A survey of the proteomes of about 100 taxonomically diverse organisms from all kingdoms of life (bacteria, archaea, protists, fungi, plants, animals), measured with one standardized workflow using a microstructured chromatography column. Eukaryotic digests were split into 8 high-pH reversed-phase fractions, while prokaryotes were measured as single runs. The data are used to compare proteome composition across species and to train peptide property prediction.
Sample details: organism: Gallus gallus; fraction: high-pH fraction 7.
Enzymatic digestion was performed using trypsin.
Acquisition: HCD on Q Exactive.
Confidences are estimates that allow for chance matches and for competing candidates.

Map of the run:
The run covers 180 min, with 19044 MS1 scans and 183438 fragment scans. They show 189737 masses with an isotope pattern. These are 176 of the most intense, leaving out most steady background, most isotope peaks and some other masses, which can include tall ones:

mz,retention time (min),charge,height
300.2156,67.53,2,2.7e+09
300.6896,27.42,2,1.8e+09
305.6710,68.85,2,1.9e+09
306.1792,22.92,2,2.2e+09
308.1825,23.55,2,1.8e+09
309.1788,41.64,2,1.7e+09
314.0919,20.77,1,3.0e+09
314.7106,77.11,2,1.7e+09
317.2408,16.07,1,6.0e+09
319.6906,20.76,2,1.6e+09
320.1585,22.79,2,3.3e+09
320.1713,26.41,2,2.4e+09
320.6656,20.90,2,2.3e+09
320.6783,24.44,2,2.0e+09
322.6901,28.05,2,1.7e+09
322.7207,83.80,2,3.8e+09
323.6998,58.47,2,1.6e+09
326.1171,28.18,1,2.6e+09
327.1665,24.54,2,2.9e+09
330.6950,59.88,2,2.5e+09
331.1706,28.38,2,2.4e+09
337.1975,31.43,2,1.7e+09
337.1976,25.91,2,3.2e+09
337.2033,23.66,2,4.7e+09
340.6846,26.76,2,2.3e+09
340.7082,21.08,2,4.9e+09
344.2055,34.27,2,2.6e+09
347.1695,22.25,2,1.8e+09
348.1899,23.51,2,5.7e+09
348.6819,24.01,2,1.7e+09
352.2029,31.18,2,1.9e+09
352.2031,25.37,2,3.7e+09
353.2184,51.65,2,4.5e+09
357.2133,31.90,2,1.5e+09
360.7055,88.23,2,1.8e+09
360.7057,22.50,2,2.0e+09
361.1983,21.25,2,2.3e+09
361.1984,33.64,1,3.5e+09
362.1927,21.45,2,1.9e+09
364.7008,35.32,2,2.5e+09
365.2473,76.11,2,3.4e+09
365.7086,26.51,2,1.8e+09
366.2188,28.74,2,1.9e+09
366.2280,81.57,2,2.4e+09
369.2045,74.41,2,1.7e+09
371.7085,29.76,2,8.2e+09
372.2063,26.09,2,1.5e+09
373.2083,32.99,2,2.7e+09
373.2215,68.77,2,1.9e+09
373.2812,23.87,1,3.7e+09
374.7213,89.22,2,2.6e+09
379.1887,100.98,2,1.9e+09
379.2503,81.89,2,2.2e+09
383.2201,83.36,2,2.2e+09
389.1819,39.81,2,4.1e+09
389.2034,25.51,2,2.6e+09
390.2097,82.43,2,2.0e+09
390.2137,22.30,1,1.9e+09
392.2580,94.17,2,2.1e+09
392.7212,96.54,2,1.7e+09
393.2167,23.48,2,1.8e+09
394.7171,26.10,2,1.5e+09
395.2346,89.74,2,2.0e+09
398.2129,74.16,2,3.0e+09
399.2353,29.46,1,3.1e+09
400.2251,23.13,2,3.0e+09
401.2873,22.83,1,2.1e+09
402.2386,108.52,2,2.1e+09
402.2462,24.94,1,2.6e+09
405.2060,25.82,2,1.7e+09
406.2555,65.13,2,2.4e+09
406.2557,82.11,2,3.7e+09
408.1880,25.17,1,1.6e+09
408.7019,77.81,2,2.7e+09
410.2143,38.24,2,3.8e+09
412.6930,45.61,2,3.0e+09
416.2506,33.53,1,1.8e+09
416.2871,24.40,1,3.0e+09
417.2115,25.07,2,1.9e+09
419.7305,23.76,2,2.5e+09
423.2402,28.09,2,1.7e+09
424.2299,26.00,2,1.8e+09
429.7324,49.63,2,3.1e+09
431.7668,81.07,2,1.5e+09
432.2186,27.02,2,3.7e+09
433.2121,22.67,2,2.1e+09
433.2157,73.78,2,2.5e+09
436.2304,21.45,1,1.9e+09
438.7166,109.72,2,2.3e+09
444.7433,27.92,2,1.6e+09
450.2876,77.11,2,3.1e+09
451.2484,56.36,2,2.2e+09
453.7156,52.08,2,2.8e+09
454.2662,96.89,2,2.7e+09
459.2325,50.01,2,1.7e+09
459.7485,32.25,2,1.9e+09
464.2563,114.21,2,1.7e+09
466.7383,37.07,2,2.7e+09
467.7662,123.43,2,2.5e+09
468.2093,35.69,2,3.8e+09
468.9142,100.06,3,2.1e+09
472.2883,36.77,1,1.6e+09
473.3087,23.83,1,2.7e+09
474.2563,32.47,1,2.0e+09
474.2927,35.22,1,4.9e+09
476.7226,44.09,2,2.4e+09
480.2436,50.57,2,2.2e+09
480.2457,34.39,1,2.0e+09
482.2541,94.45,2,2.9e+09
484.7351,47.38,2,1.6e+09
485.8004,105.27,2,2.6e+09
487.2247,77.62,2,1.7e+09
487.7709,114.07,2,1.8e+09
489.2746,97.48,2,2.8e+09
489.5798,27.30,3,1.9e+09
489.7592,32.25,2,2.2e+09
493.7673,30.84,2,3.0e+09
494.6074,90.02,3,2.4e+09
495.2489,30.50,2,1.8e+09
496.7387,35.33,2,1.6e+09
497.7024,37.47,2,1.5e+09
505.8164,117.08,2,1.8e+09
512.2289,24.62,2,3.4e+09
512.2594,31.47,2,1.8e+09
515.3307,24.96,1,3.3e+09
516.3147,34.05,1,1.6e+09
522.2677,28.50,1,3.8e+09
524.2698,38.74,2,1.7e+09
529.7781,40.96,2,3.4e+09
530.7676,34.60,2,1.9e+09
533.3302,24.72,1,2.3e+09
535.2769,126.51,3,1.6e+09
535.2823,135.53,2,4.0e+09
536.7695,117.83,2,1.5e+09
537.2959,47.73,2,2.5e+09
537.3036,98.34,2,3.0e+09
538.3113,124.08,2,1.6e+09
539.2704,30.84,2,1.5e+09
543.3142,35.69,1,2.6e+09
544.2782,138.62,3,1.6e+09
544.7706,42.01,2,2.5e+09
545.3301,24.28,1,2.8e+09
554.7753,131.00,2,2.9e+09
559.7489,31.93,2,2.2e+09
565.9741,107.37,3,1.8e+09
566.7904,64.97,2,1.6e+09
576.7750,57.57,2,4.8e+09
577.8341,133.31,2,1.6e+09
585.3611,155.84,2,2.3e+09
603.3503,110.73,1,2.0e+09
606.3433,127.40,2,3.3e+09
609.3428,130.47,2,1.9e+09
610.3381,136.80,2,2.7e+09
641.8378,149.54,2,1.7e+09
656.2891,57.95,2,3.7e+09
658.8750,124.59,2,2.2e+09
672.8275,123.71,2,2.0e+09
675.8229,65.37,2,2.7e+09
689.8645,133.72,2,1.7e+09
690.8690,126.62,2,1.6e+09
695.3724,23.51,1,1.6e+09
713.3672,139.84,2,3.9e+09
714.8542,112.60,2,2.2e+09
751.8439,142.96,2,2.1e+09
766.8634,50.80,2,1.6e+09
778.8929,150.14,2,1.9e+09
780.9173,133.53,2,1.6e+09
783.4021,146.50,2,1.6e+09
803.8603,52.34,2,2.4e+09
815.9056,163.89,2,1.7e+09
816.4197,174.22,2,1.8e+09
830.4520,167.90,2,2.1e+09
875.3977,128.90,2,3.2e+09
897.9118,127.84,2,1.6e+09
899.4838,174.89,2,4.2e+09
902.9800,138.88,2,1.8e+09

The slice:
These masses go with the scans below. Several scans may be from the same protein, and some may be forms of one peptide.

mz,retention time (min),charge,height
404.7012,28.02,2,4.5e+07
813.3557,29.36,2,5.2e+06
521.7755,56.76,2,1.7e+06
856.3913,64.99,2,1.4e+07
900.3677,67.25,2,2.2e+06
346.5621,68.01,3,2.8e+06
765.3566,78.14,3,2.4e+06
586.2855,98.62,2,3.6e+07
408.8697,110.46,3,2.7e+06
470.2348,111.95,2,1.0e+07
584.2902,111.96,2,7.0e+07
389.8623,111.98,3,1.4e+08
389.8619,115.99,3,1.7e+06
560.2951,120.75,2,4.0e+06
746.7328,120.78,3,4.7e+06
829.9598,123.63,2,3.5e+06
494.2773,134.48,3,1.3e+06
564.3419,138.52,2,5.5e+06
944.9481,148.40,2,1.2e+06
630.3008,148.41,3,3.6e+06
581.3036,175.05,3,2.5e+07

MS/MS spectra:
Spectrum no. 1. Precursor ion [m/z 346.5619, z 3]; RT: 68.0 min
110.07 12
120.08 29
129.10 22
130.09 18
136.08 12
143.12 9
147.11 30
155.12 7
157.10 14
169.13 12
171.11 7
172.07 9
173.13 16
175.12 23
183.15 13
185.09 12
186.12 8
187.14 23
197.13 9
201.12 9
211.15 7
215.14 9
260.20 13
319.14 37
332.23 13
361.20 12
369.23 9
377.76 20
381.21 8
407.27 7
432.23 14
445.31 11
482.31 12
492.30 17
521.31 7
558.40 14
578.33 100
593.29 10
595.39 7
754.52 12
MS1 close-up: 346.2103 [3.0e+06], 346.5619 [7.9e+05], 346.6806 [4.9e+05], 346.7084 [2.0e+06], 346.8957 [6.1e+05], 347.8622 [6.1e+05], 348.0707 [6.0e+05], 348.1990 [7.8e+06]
Matches: {"VPSPVLIK[Carbamidomethyl]K": "90%"}
Protein: RRP12-like protein (RRP12, Q5ZKD5)
What each peak is: 147.11 is y1+, 129.10 is y1-H2O+, 377.76 is y6++, 130.09 is y1-NH3+, 558.40 is y4+, 332.23 is y2+, 754.52 is y6+, 169.13 is a2+, 445.31 is y3+, 197.13 is b2+, 381.21 is b4+

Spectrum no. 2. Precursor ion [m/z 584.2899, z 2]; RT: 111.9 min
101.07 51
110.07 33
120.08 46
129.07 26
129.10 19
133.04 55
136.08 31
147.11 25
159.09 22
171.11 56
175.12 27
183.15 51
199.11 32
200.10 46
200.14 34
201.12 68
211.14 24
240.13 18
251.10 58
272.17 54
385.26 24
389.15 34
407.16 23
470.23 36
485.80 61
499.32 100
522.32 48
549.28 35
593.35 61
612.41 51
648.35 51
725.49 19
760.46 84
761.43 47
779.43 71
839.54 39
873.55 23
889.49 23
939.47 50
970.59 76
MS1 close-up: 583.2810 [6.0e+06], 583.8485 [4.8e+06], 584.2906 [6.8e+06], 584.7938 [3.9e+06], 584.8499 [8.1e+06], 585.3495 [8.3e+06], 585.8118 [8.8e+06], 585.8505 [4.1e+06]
Matches: {"DLC[Carbamidomethyl]WAHLPR": "99%"}
Protein: RRP12-like protein (RRP12, Q5ZKD5)
What each peak is: 779.43 is y6+, 201.12 is a2+, 593.35 is y5+, 133.04 is immonium C(cam), 272.17 is y2+, 939.47 is y7+, 522.32 is y4+, 470.23 is y7++, 389.15 is b3+, 110.07 is immonium H, 175.12 is y1+, 385.26 is y3+, 159.09 is immonium W

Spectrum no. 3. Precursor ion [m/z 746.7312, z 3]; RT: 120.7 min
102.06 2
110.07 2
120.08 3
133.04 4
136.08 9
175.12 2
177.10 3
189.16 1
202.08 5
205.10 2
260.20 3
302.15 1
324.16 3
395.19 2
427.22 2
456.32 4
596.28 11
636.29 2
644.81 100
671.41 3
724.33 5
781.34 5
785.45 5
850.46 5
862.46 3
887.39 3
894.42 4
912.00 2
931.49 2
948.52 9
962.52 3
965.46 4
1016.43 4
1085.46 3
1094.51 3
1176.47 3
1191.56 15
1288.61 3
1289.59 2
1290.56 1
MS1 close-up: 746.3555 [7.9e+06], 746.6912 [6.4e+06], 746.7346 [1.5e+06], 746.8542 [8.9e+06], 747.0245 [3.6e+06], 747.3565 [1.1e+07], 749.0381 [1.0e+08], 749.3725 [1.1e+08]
Matches: {"SNLTVDAVK[Carbamidomethyl]LHNELQSGSLR": "20%", "SNLTVDAVKLH[Carbamidomethyl]NELQSGSLR": "10%"}
Protein: RRP12-like protein (RRP12, Q5ZKD5), if the peptide is right
What each peak is, assuming the first: 202.08 is b2+, 962.52 is y17++, 862.46 is y15++, 102.06 is immonium E, 912.00 is y16++, 175.12 is y1+, 110.07 is immonium H

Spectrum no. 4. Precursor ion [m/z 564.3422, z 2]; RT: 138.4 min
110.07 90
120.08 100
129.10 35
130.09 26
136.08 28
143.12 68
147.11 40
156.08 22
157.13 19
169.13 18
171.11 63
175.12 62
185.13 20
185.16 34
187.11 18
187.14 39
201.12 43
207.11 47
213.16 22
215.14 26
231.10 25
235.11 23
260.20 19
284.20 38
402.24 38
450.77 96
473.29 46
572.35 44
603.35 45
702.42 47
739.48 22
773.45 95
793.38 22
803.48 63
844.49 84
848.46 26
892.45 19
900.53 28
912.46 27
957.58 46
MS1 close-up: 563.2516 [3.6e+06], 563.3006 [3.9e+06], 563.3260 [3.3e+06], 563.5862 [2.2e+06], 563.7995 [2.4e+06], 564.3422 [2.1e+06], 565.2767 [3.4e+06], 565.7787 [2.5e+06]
Matches: {"AVLAAVTDVIR": "99%"}
Protein: RRP12-like protein (RRP12, Q5ZKD5)
What each peak is: 773.45 is y7+, 844.49 is y8+, 143.12 is a2+, 171.11 is b2+, 175.12 is y1+, 702.42 is y6+, 957.58 is y9+, 603.35 is y5+, 284.20 is b3+

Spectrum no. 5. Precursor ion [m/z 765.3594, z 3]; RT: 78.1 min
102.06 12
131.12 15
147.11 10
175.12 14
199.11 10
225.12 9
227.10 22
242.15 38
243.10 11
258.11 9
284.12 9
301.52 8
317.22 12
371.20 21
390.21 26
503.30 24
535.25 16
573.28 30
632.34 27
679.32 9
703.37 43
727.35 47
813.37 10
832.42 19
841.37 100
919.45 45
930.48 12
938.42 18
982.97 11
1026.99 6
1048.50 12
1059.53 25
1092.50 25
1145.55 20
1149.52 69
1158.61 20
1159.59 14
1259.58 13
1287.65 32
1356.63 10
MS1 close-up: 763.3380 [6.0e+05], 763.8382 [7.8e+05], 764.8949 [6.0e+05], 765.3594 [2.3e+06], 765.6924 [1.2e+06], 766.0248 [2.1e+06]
Matches: {"[Acetyl]-AESPREEPPGGPESEAELSQR": "99%"}
Protein: LysM and putative peptidoglycan-binding domain-containing protein 2 (LYSMD2, E1C5Q2)
What each peak is: 841.37 is b7+, 1149.52 is b11+, 727.35 is y14++, 919.45 is y8+, 703.37 is y6+, 573.28 is y10++, 632.34 is y5+, 390.21 is y3+, 1092.50 is b10+, 503.30 is y4+, 227.10 is internal-EP, 1145.55 is y10+, 832.42 is y7+, 938.42 is b8+, 535.25 is internal-PPGGPE, 175.12 is y1+, 1259.58 is y12+, 1048.50 is y9+, 102.06 is immonium E, 243.10 is b2+, 982.97 is y18++, 1356.63 is y13+, 813.37 is a7+, 199.11 is internal-EP-CO, 284.12 is internal-GPE

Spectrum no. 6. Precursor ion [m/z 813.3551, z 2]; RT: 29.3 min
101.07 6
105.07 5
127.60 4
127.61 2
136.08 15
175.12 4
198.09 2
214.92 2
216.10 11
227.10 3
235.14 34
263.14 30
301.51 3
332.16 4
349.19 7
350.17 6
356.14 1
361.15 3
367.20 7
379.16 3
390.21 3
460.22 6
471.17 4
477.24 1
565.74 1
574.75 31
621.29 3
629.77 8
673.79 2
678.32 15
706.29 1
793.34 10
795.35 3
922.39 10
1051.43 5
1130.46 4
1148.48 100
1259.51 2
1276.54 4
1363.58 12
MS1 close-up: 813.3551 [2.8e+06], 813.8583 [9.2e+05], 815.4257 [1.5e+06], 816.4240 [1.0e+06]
Matches: {"VYSQPEEDGGSSSQR": "99%"}
Protein: RRP12-like protein (RRP12, Q5ZKD5)
What each peak is: 1148.48 is y11+, 235.14 is a2+, 574.75 is y11++, 263.14 is b2+, 136.08 is immonium Y, 678.32 is y7+, 1363.58 is y13+, 216.10 is internal-SQ, 922.39 is y9+, 793.34 is y8+, 629.77 is y12-H2O++, 101.07 is immonium Q, 350.17 is b3+, 460.22 is b4-H2O+, 1051.43 is y10+, 1130.46 is y11-H2O+, 175.12 is y1+, 1276.54 is y12+, 332.16 is b3-H2O+, 471.17 is internal-PEED, 379.16 is internal-YSQ, 227.10 is internal-PE, 390.21 is y3+, 361.15 is internal-YSQ-H2O, 198.09 is internal-SQ-H2O, 1259.51 is y12-NH3+, 477.24 is y4+, 565.74 is y11-H2O++, 356.14 is internal-PEE

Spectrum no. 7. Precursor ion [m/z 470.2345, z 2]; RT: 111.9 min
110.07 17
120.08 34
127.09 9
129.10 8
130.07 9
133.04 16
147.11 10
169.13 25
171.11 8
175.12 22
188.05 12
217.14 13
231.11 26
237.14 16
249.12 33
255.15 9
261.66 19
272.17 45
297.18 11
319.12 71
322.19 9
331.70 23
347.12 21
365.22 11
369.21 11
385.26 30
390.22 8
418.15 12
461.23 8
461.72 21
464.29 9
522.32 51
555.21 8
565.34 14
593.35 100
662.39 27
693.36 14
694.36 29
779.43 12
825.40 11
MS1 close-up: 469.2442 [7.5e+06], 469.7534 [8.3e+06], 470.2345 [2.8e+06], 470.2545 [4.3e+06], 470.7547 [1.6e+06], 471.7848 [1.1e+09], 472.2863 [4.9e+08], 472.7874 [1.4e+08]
Compared with scan 2, the neutral mass is about 228.11 Da lighter. The two peak together, so the shorter may have broken off the longer in the ion source. Shared peaks include that scan's y1+, y2+, y3+, y4+, y5+ and y6+.
Matches: {"C[Carbamidomethyl]WAHLPR": "99%"}
Protein: RRP12-like protein (RRP12, Q5ZKD5)
What each peak is: 593.35 is y5+, 319.12 is a2+, 522.32 is y4+, 272.17 is y2+, 385.26 is y3+, 175.12 is y1+, 461.72 is precursor-NH3++, 347.12 is b2+, 261.66 is y4++, 110.07 is immonium H, 133.04 is a1+, 779.43 is y6+, 418.15 is b3+, 297.18 is y5++, 255.15 is y2-NH3+, 322.19 is internal-AHL, 461.23 is precursor-H2O++, 555.21 is b4+, 390.22 is y6++

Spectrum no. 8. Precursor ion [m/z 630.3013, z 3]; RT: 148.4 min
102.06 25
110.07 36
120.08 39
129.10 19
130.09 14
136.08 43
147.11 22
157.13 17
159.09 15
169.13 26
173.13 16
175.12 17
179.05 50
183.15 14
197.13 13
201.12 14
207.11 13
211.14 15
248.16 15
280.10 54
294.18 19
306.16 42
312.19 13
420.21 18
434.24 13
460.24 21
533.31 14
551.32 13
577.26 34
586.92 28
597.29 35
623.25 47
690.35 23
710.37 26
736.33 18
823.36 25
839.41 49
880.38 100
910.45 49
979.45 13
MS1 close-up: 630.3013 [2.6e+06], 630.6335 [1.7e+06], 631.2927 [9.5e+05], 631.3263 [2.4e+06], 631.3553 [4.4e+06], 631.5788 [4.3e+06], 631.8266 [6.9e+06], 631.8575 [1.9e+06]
Matches: {"HVQTMLEAVGSLSDDMR": "99%"}
Protein: RRP12-like protein (RRP12, Q5ZKD5)
What each peak is: 880.38 is y8+, 910.45 is b8+, 839.41 is b7+, 623.25 is y5+, 306.16 is y2+, 110.07 is immonium H, 597.29 is b5+, 710.37 is b6+, 823.36 is y7+, 102.06 is immonium E, 420.21 is b7++, 736.33 is y6+, 175.12 is y1+, 173.13 is internal-SL-CO, 201.12 is internal-SL, 979.45 is y9+

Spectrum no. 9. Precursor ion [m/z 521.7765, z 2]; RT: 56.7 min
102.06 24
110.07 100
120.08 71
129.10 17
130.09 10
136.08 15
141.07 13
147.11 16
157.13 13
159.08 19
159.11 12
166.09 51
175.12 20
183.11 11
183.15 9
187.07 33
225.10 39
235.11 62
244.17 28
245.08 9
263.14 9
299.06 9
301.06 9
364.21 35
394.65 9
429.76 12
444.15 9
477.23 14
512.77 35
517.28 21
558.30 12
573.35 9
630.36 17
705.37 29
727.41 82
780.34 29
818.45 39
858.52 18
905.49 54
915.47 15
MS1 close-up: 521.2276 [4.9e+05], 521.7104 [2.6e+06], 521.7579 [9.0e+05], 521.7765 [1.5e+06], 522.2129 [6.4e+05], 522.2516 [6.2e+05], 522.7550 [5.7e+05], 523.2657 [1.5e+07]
Matches: {"HSLFSAQPR": "99%"}
Protein: RRP12-like protein (RRP12, Q5ZKD5)
What each peak is: 110.07 is immonium H, 120.08 is immonium F, 905.49 is y8+, 225.10 is b2+, 818.45 is y7+, 512.77 is precursor-H2O++, 705.37 is y6+, 175.12 is y1+, 558.30 is y5+

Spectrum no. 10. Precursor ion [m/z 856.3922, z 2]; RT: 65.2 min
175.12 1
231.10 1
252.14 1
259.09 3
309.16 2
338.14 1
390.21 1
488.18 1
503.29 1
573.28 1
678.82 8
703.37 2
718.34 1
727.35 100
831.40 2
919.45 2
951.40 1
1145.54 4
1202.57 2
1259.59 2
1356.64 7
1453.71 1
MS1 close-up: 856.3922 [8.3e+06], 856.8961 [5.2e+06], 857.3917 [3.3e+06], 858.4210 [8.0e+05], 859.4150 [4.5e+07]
Compared with scan 5, the neutral mass is about 582.29 Da lighter. Shared peaks include that scan's y4+, y6+, y8+, y10+, y10++, y12+, y13+ and y14++.
Matches: {"EEPPGGPESEAELSQR": "99%"}
Protein: LysM and putative peptidoglycan-binding domain-containing protein 2 (LYSMD2, E1C5Q2)
What each peak is: 727.35 is y14++, 678.82 is y13++, 1356.64 is y13+, 1145.54 is y10+, 259.09 is b2+, 1259.59 is y12+, 1202.57 is y11+, 919.45 is y8+, 309.16 is internal-PPGG, 703.37 is y6+, 390.21 is y3+, 231.10 is a2+, 503.29 is y4+, 1453.71 is y14+, 252.14 is internal-PPG, 718.34 is y14-H2O++, 338.14 is b3-H2O+, 175.12 is y1+, 573.28 is y10++

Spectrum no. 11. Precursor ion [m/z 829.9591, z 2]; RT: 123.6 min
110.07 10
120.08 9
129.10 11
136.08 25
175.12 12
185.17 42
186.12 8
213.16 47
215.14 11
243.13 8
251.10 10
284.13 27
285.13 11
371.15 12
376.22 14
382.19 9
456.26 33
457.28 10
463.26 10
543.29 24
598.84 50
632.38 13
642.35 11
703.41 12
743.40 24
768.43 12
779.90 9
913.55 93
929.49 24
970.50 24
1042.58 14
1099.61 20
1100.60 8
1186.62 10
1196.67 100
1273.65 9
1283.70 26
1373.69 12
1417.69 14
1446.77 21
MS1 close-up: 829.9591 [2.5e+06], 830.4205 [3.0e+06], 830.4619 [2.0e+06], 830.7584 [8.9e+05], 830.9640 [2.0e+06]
Matches: {"VIYSPGEPLAGTVTVR": "99%"}
Protein: Arrestin domain containing 1 (ARRDC1, Q5ZKV5)
What each peak is: 1196.67 is y12+, 913.55 is y9+, 598.84 is y12++, 213.16 is b2+, 185.17 is a2+, 284.13 is internal-PGE, 1283.70 is y13+, 136.08 is immonium Y, 1446.77 is y14+, 1099.61 is y11+, 376.22 is b3+, 632.38 is y6+, 175.12 is y1+, 703.41 is y7+, 642.35 is y13++, 457.28 is y9++, 251.10 is internal-YS, 463.26 is b4+
Likely also present: IEGSSGSLWSISPPSR (2+, m/z 830.42): 243.13 is b2+, 456.26 is y4+, 543.29 is y5+, 743.40 is y7+, 929.49 is y8+, 1042.58 is y9+, 1186.62 is y11+, 1273.65 is y12+

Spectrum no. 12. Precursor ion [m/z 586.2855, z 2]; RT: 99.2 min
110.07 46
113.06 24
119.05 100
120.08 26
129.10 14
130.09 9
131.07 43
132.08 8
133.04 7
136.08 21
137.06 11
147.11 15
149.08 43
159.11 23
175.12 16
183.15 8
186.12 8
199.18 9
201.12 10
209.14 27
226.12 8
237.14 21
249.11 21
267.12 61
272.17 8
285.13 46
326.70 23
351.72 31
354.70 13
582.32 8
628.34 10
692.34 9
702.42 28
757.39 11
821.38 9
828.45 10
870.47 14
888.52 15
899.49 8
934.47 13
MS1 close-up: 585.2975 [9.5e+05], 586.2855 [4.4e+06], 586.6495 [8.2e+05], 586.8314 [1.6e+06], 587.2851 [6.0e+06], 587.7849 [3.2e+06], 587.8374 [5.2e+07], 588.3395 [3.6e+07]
Matches: none found

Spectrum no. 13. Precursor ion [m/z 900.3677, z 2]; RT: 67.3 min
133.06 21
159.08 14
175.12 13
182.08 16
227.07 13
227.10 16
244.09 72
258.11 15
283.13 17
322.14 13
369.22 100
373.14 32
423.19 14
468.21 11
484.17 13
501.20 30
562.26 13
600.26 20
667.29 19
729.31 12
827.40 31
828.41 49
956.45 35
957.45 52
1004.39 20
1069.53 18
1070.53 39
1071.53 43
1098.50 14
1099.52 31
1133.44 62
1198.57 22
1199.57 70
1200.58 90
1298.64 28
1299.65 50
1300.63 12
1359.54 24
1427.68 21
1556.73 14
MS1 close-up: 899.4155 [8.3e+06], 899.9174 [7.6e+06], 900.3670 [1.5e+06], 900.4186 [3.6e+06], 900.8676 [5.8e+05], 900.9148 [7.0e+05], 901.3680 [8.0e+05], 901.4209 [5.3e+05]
Matches: {"FREEPDDDEPETGTY": "90%"}
Protein: RRP12-like protein (RRP12, Q5ZKD5)
What each peak is: 1133.44 is b9+, 1359.54 is b11+, 1004.39 is b8+, 667.29 is y6+, 283.13 is y2+, 182.08 is y1+, 423.19 is y4-H2O+, 562.26 is b4+, 322.14 is y3-H2O+

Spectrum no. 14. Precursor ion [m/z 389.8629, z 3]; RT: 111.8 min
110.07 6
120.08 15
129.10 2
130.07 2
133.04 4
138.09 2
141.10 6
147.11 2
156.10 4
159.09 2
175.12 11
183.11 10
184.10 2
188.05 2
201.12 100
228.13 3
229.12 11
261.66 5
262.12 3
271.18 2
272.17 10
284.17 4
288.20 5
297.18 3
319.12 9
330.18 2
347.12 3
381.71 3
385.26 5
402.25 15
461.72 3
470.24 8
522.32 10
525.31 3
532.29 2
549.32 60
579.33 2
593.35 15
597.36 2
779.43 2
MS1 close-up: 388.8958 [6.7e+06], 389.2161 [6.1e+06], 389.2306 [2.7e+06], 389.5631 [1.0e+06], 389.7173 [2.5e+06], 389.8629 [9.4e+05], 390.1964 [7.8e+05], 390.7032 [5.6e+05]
Same neutral mass as scan 2, at another charge and at about the same time. Recurring here: scan 2's y1+, y2+, y4+, y5+, y6+ and y7++.
Matches: {"DLC[Carbamidomethyl]WAHLPR": "99%"}
Protein: RRP12-like protein (RRP12, Q5ZKD5)
What each peak is: 201.12 is a2+, 593.35 is y5+, 175.12 is y1+, 229.12 is b2+, 272.17 is y2+, 522.32 is y4+, 319.12 is internal-C[Carbamidomethyl]W-CO, 470.24 is y7++, 110.07 is immonium H, 261.66 is y4++, 133.04 is immonium C(cam), 461.72 is y7-NH3++, 297.18 is y5++, 347.12 is internal-C[Carbamidomethyl]W, 381.71 is y6-NH3++, 159.09 is immonium W, 779.43 is y6+

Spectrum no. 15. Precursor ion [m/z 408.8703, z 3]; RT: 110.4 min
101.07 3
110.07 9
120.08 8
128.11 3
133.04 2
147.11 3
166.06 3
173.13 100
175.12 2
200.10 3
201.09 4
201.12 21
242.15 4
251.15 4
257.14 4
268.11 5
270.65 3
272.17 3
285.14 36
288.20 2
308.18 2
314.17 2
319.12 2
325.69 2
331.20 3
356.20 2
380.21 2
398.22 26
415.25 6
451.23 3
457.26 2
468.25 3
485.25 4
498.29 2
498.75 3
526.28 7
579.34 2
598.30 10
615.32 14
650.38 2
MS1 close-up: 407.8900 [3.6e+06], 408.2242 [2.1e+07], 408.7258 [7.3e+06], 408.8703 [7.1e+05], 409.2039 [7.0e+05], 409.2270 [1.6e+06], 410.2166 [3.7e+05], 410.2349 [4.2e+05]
Matches: {"DLC[Carbamidomethyl]WAH[Carbamidomethyl]LPR": "40%"}
Protein: RRP12-like protein (RRP12, Q5ZKD5), if the peptide is right
What each peak is: 201.12 is a2+, 110.07 is immonium H, 498.75 is y7++, 272.17 is y2+, 650.38 is y5+, 175.12 is y1+, 325.69 is y5++, 579.34 is y4+, 133.04 is immonium C(cam)

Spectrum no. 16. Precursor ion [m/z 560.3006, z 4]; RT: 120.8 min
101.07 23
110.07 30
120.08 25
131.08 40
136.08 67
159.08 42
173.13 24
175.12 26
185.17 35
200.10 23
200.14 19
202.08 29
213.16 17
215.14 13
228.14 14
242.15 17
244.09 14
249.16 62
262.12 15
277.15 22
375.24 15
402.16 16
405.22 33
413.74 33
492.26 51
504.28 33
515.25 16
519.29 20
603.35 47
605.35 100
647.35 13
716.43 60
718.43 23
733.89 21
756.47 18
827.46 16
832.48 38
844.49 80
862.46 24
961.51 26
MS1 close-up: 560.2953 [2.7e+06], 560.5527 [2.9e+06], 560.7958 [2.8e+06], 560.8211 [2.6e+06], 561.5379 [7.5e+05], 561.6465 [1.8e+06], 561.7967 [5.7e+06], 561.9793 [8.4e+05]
Matches: {"SNLTVDAVK[Carbamidomethyl]LHNELQSGSLR": "20%", "SNLTVDAVKLH[Carbamidomethyl]NELQSGSLR": "10%"}
Protein: RRP12-like protein (RRP12, Q5ZKD5), if the peptide is right
What each peak is, assuming the first: 110.07 is immonium H, 202.08 is b2+, 175.12 is y1+, 862.46 is y15++, 101.07 is immonium Q, 519.29 is y5+, 375.24 is y3+, 647.35 is y6+

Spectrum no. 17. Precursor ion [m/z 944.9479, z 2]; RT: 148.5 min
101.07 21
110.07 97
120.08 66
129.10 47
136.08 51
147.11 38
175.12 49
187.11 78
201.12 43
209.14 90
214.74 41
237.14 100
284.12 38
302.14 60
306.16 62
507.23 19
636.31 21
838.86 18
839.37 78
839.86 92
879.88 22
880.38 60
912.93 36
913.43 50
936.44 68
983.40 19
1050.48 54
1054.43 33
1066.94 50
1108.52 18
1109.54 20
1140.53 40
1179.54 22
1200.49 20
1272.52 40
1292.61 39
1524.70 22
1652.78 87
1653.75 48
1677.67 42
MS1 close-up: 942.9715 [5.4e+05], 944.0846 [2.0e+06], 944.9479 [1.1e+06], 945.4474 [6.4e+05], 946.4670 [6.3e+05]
Same neutral mass as scan 8, at another charge and at about the same time. The peaks in common include scan 8's y1+, y2+ and y8+.
Matches: {"HVQTMLEAVGSLSDDMR": "99%"}
Protein: RRP12-like protein (RRP12, Q5ZKD5)
What each peak is: 237.14 is b2+, 110.07 is immonium H, 209.14 is a2+, 1652.78 is y15+, 936.44 is precursor-NH3++, 306.16 is y2+, 880.38 is y8+, 1050.48 is y10+, 175.12 is y1+, 1292.61 is y12+, 1179.54 is y11+, 1524.70 is y14+, 101.07 is immonium Q

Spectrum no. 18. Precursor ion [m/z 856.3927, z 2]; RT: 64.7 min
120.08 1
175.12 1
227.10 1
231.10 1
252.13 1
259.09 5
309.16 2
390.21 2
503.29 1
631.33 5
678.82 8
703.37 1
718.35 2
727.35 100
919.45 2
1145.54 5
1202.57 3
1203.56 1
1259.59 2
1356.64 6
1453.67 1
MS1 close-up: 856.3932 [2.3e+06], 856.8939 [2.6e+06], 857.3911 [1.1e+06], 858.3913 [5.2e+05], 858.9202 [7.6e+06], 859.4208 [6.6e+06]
Same precursor as scan 10. The peaks in common include scan 10's y4+, y8+, y10+, y11+, y12+, y13+, y13++ and y14++.
Matches: {"EEPPGGPESEAELSQR": "99%"}
Protein: LysM and putative peptidoglycan-binding domain-containing protein 2 (LYSMD2, E1C5Q2)
What each peak is: 727.35 is y14++, 678.82 is y13++, 1356.64 is y13+, 259.09 is b2+, 1145.54 is y10+, 1202.57 is y11+, 1259.59 is y12+, 919.45 is y8+, 718.35 is y14-H2O++, 309.16 is internal-PPGG, 390.21 is y3+, 175.12 is y1+, 503.29 is y4+, 252.13 is internal-PPG, 231.10 is a2+, 227.10 is internal-EP

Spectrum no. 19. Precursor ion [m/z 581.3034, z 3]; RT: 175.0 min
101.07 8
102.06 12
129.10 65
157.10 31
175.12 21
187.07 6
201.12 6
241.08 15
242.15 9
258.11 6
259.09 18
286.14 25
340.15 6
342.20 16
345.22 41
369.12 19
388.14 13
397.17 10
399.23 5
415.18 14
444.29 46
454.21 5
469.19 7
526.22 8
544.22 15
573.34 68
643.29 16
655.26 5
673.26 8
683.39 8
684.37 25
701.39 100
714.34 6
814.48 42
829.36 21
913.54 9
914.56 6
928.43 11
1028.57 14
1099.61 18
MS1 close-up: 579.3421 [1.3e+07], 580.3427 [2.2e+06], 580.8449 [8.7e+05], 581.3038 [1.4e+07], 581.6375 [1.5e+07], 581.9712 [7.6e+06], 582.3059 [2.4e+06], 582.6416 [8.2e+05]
Matches: {"GVEEEVADVLQEVGLR": "99%"}
Protein: RRP12-like protein (RRP12, Q5ZKD5)
What each peak is: 701.39 is y6+, 573.34 is y5+, 129.10 is a2+, 444.29 is y4+, 814.48 is y7+, 345.22 is y3+, 157.10 is b2+, 684.37 is y6-NH3+, 286.14 is b3+, 175.12 is y1+, 829.36 is b8+, 259.09 is internal-EE, 1099.61 is y10+, 342.20 is y6-H2O++, 643.29 is b6+, 544.22 is b5+, 241.08 is internal-EE-H2O, 415.18 is b4+, 1028.57 is y9+, 388.14 is internal-EEE, 102.06 is immonium E, 928.43 is b9+, 397.17 is b4-H2O+, 913.54 is y8+, 242.15 is internal-LQ, 101.07 is immonium Q, 683.39 is y6-H2O+, 526.22 is b5-H2O+, 714.34 is b7+, 258.11 is internal-QE, 187.07 is internal-AD, 399.23 is y7-NH3++

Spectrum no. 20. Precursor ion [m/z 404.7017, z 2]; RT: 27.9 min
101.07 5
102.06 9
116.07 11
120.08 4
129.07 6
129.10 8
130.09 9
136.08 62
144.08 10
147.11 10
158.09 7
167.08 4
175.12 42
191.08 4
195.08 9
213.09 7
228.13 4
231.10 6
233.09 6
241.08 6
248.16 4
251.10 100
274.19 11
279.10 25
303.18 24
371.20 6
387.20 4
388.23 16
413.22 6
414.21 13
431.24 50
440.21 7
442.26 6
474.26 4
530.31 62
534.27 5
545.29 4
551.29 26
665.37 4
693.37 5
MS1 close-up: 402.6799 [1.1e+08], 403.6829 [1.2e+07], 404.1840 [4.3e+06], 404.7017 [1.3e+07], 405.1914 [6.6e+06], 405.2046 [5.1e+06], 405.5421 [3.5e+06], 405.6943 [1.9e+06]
Matches: {"DYVQGAR": "99%"}
Protein: RRP12-like protein (RRP12, Q5ZKD5)
What each peak is: 251.10 is a2+, 530.31 is y5+, 136.08 is immonium Y, 431.24 is y4+, 175.12 is y1+, 279.10 is b2+, 303.18 is y3+, 414.21 is y4-NH3+, 158.09 is y1-NH3+, 413.22 is y4-H2O+, 129.07 is internal-GA, 693.37 is y6+, 101.07 is immonium Q, 228.13 is internal-VQ

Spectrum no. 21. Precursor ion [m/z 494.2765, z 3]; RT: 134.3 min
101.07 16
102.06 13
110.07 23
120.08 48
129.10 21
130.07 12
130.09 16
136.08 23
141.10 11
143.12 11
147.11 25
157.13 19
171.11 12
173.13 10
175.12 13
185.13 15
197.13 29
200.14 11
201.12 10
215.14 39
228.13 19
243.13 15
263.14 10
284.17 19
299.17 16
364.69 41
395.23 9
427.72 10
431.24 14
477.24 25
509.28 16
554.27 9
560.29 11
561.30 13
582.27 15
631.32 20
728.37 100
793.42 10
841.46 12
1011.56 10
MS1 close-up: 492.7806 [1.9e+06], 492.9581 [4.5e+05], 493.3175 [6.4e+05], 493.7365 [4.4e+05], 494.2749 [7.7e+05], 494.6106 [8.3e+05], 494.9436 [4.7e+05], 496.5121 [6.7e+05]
Matches: {"ELVQGLLPAEFHK": "99%"}
Protein: RRP12-like protein (RRP12, Q5ZKD5)
What each peak is: 728.37 is y6+, 120.08 is immonium F, 364.69 is y6++, 215.14 is a2+, 147.11 is y1+, 110.07 is immonium H, 129.10 is y1-H2O+, 631.32 is y5+, 284.17 is y2+, 228.13 is internal-VQ, 130.09 is y1-NH3+, 101.07 is immonium Q, 299.17 is internal-QGL, 509.28 is b5-H2O+, 582.27 is internal-PAEFH, 243.13 is b2+, 431.24 is y3+, 102.06 is a1+, 561.30 is y10-H2O++, 841.46 is y7+, 171.11 is internal-GL, 560.29 is y4+, 143.12 is internal-GL-CO, 200.14 is internal-VQ-CO, 1011.56 is y9+

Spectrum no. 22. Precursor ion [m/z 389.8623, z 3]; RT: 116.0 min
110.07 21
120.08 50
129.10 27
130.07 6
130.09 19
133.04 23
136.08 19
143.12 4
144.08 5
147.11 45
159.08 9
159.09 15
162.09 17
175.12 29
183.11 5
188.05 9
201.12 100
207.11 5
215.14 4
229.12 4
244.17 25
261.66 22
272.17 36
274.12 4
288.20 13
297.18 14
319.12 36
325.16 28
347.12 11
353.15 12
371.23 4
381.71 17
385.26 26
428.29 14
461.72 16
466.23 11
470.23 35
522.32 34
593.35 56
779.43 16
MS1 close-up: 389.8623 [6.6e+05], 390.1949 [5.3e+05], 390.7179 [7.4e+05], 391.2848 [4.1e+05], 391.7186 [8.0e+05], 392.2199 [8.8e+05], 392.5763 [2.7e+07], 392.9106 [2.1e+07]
The same neutral mass as scan 2, at another charge, but 4 min later. The peaks in common include scan 2's y1+, y2+, y3+, y4+, y5+, y6+ and y7++.
Matches: {"DLC[Carbamidomethyl]WAHLPR": "99%"}
Protein: RRP12-like protein (RRP12, Q5ZKD5)
What each peak is: 201.12 is a2+, 593.35 is y5+, 319.12 is internal-C[Carbamidomethyl]W-CO, 272.17 is y2+, 470.23 is y7++, 522.32 is y4+, 175.12 is y1+, 385.26 is y3+, 133.04 is immonium C(cam), 261.66 is y4++, 110.07 is immonium H, 381.71 is y6-NH3++, 461.72 is y7-NH3++, 779.43 is y6+, 159.09 is immonium W, 297.18 is y5++, 347.12 is internal-C[Carbamidomethyl]W, 229.12 is b2+, 274.12 is internal-LC[Carbamidomethyl]

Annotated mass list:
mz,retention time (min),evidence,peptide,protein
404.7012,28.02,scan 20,DYVQGAR,RRP12
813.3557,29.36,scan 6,VYSQPEEDGGSSSQR,RRP12
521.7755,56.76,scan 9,HSLFSAQPR,RRP12
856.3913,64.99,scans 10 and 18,EEPPGGPESEAELSQR,LYSMD2
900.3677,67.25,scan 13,FREEPDDDEPETGTY,RRP12
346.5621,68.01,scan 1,VPSPVLIK[Carbamidomethyl]K,RRP12
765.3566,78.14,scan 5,[Acetyl]-AESPREEPPGGPESEAELSQR,LYSMD2
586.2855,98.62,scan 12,unknown,-
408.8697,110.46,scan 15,DLC[Carbamidomethyl]WAH[Carbamidomethyl]LPR (only a guess),"RRP12, if the peptide is right"
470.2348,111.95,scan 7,C[Carbamidomethyl]WAHLPR,RRP12
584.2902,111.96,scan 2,DLC[Carbamidomethyl]WAHLPR,RRP12
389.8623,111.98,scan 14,DLC[Carbamidomethyl]WAHLPR,RRP12
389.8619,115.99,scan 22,DLC[Carbamidomethyl]WAHLPR,RRP12
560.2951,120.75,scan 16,SNLTVDAVK[Carbamidomethyl]LHNELQSGSLR (only a guess),"RRP12, if the peptide is right"
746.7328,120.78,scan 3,SNLTVDAVK[Carbamidomethyl]LHNELQSGSLR (only a guess),"RRP12, if the peptide is right"
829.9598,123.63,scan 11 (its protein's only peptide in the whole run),VIYSPGEPLAGTVTVR,ARRDC1 (rests on one peptide)
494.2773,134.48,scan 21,ELVQGLLPAEFHK,RRP12
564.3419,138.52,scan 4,AVLAAVTDVIR,RRP12
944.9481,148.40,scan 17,HVQTMLEAVGSLSDDMR,RRP12
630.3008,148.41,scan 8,HVQTMLEAVGSLSDDMR,RRP12
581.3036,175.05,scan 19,GVEEEVADVLQEVGLR,RRP12

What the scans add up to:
- Scans 1, 2, 4, 6, 7, 8, 9, 13, 14, 17, 19, 20, 21 and 22: 11 peptides of RRP12-like protein (RRP12, Q5ZKD5). These scans cover residues 128-138, 180-188, 353-361, 410-418, 578-584, 699-713, 984-1000, 1021-1033, 1168-1183 and 1192-1206 of its 1294 residues. Scans 3, 15 and 16 may belong here too.
- Scans 5, 10 and 18: 2 peptides of LysM and putative peptidoglycan-binding domain-containing protein 2 (LYSMD2, E1C5Q2). These scans cover residues 2-22 of its 195 residues.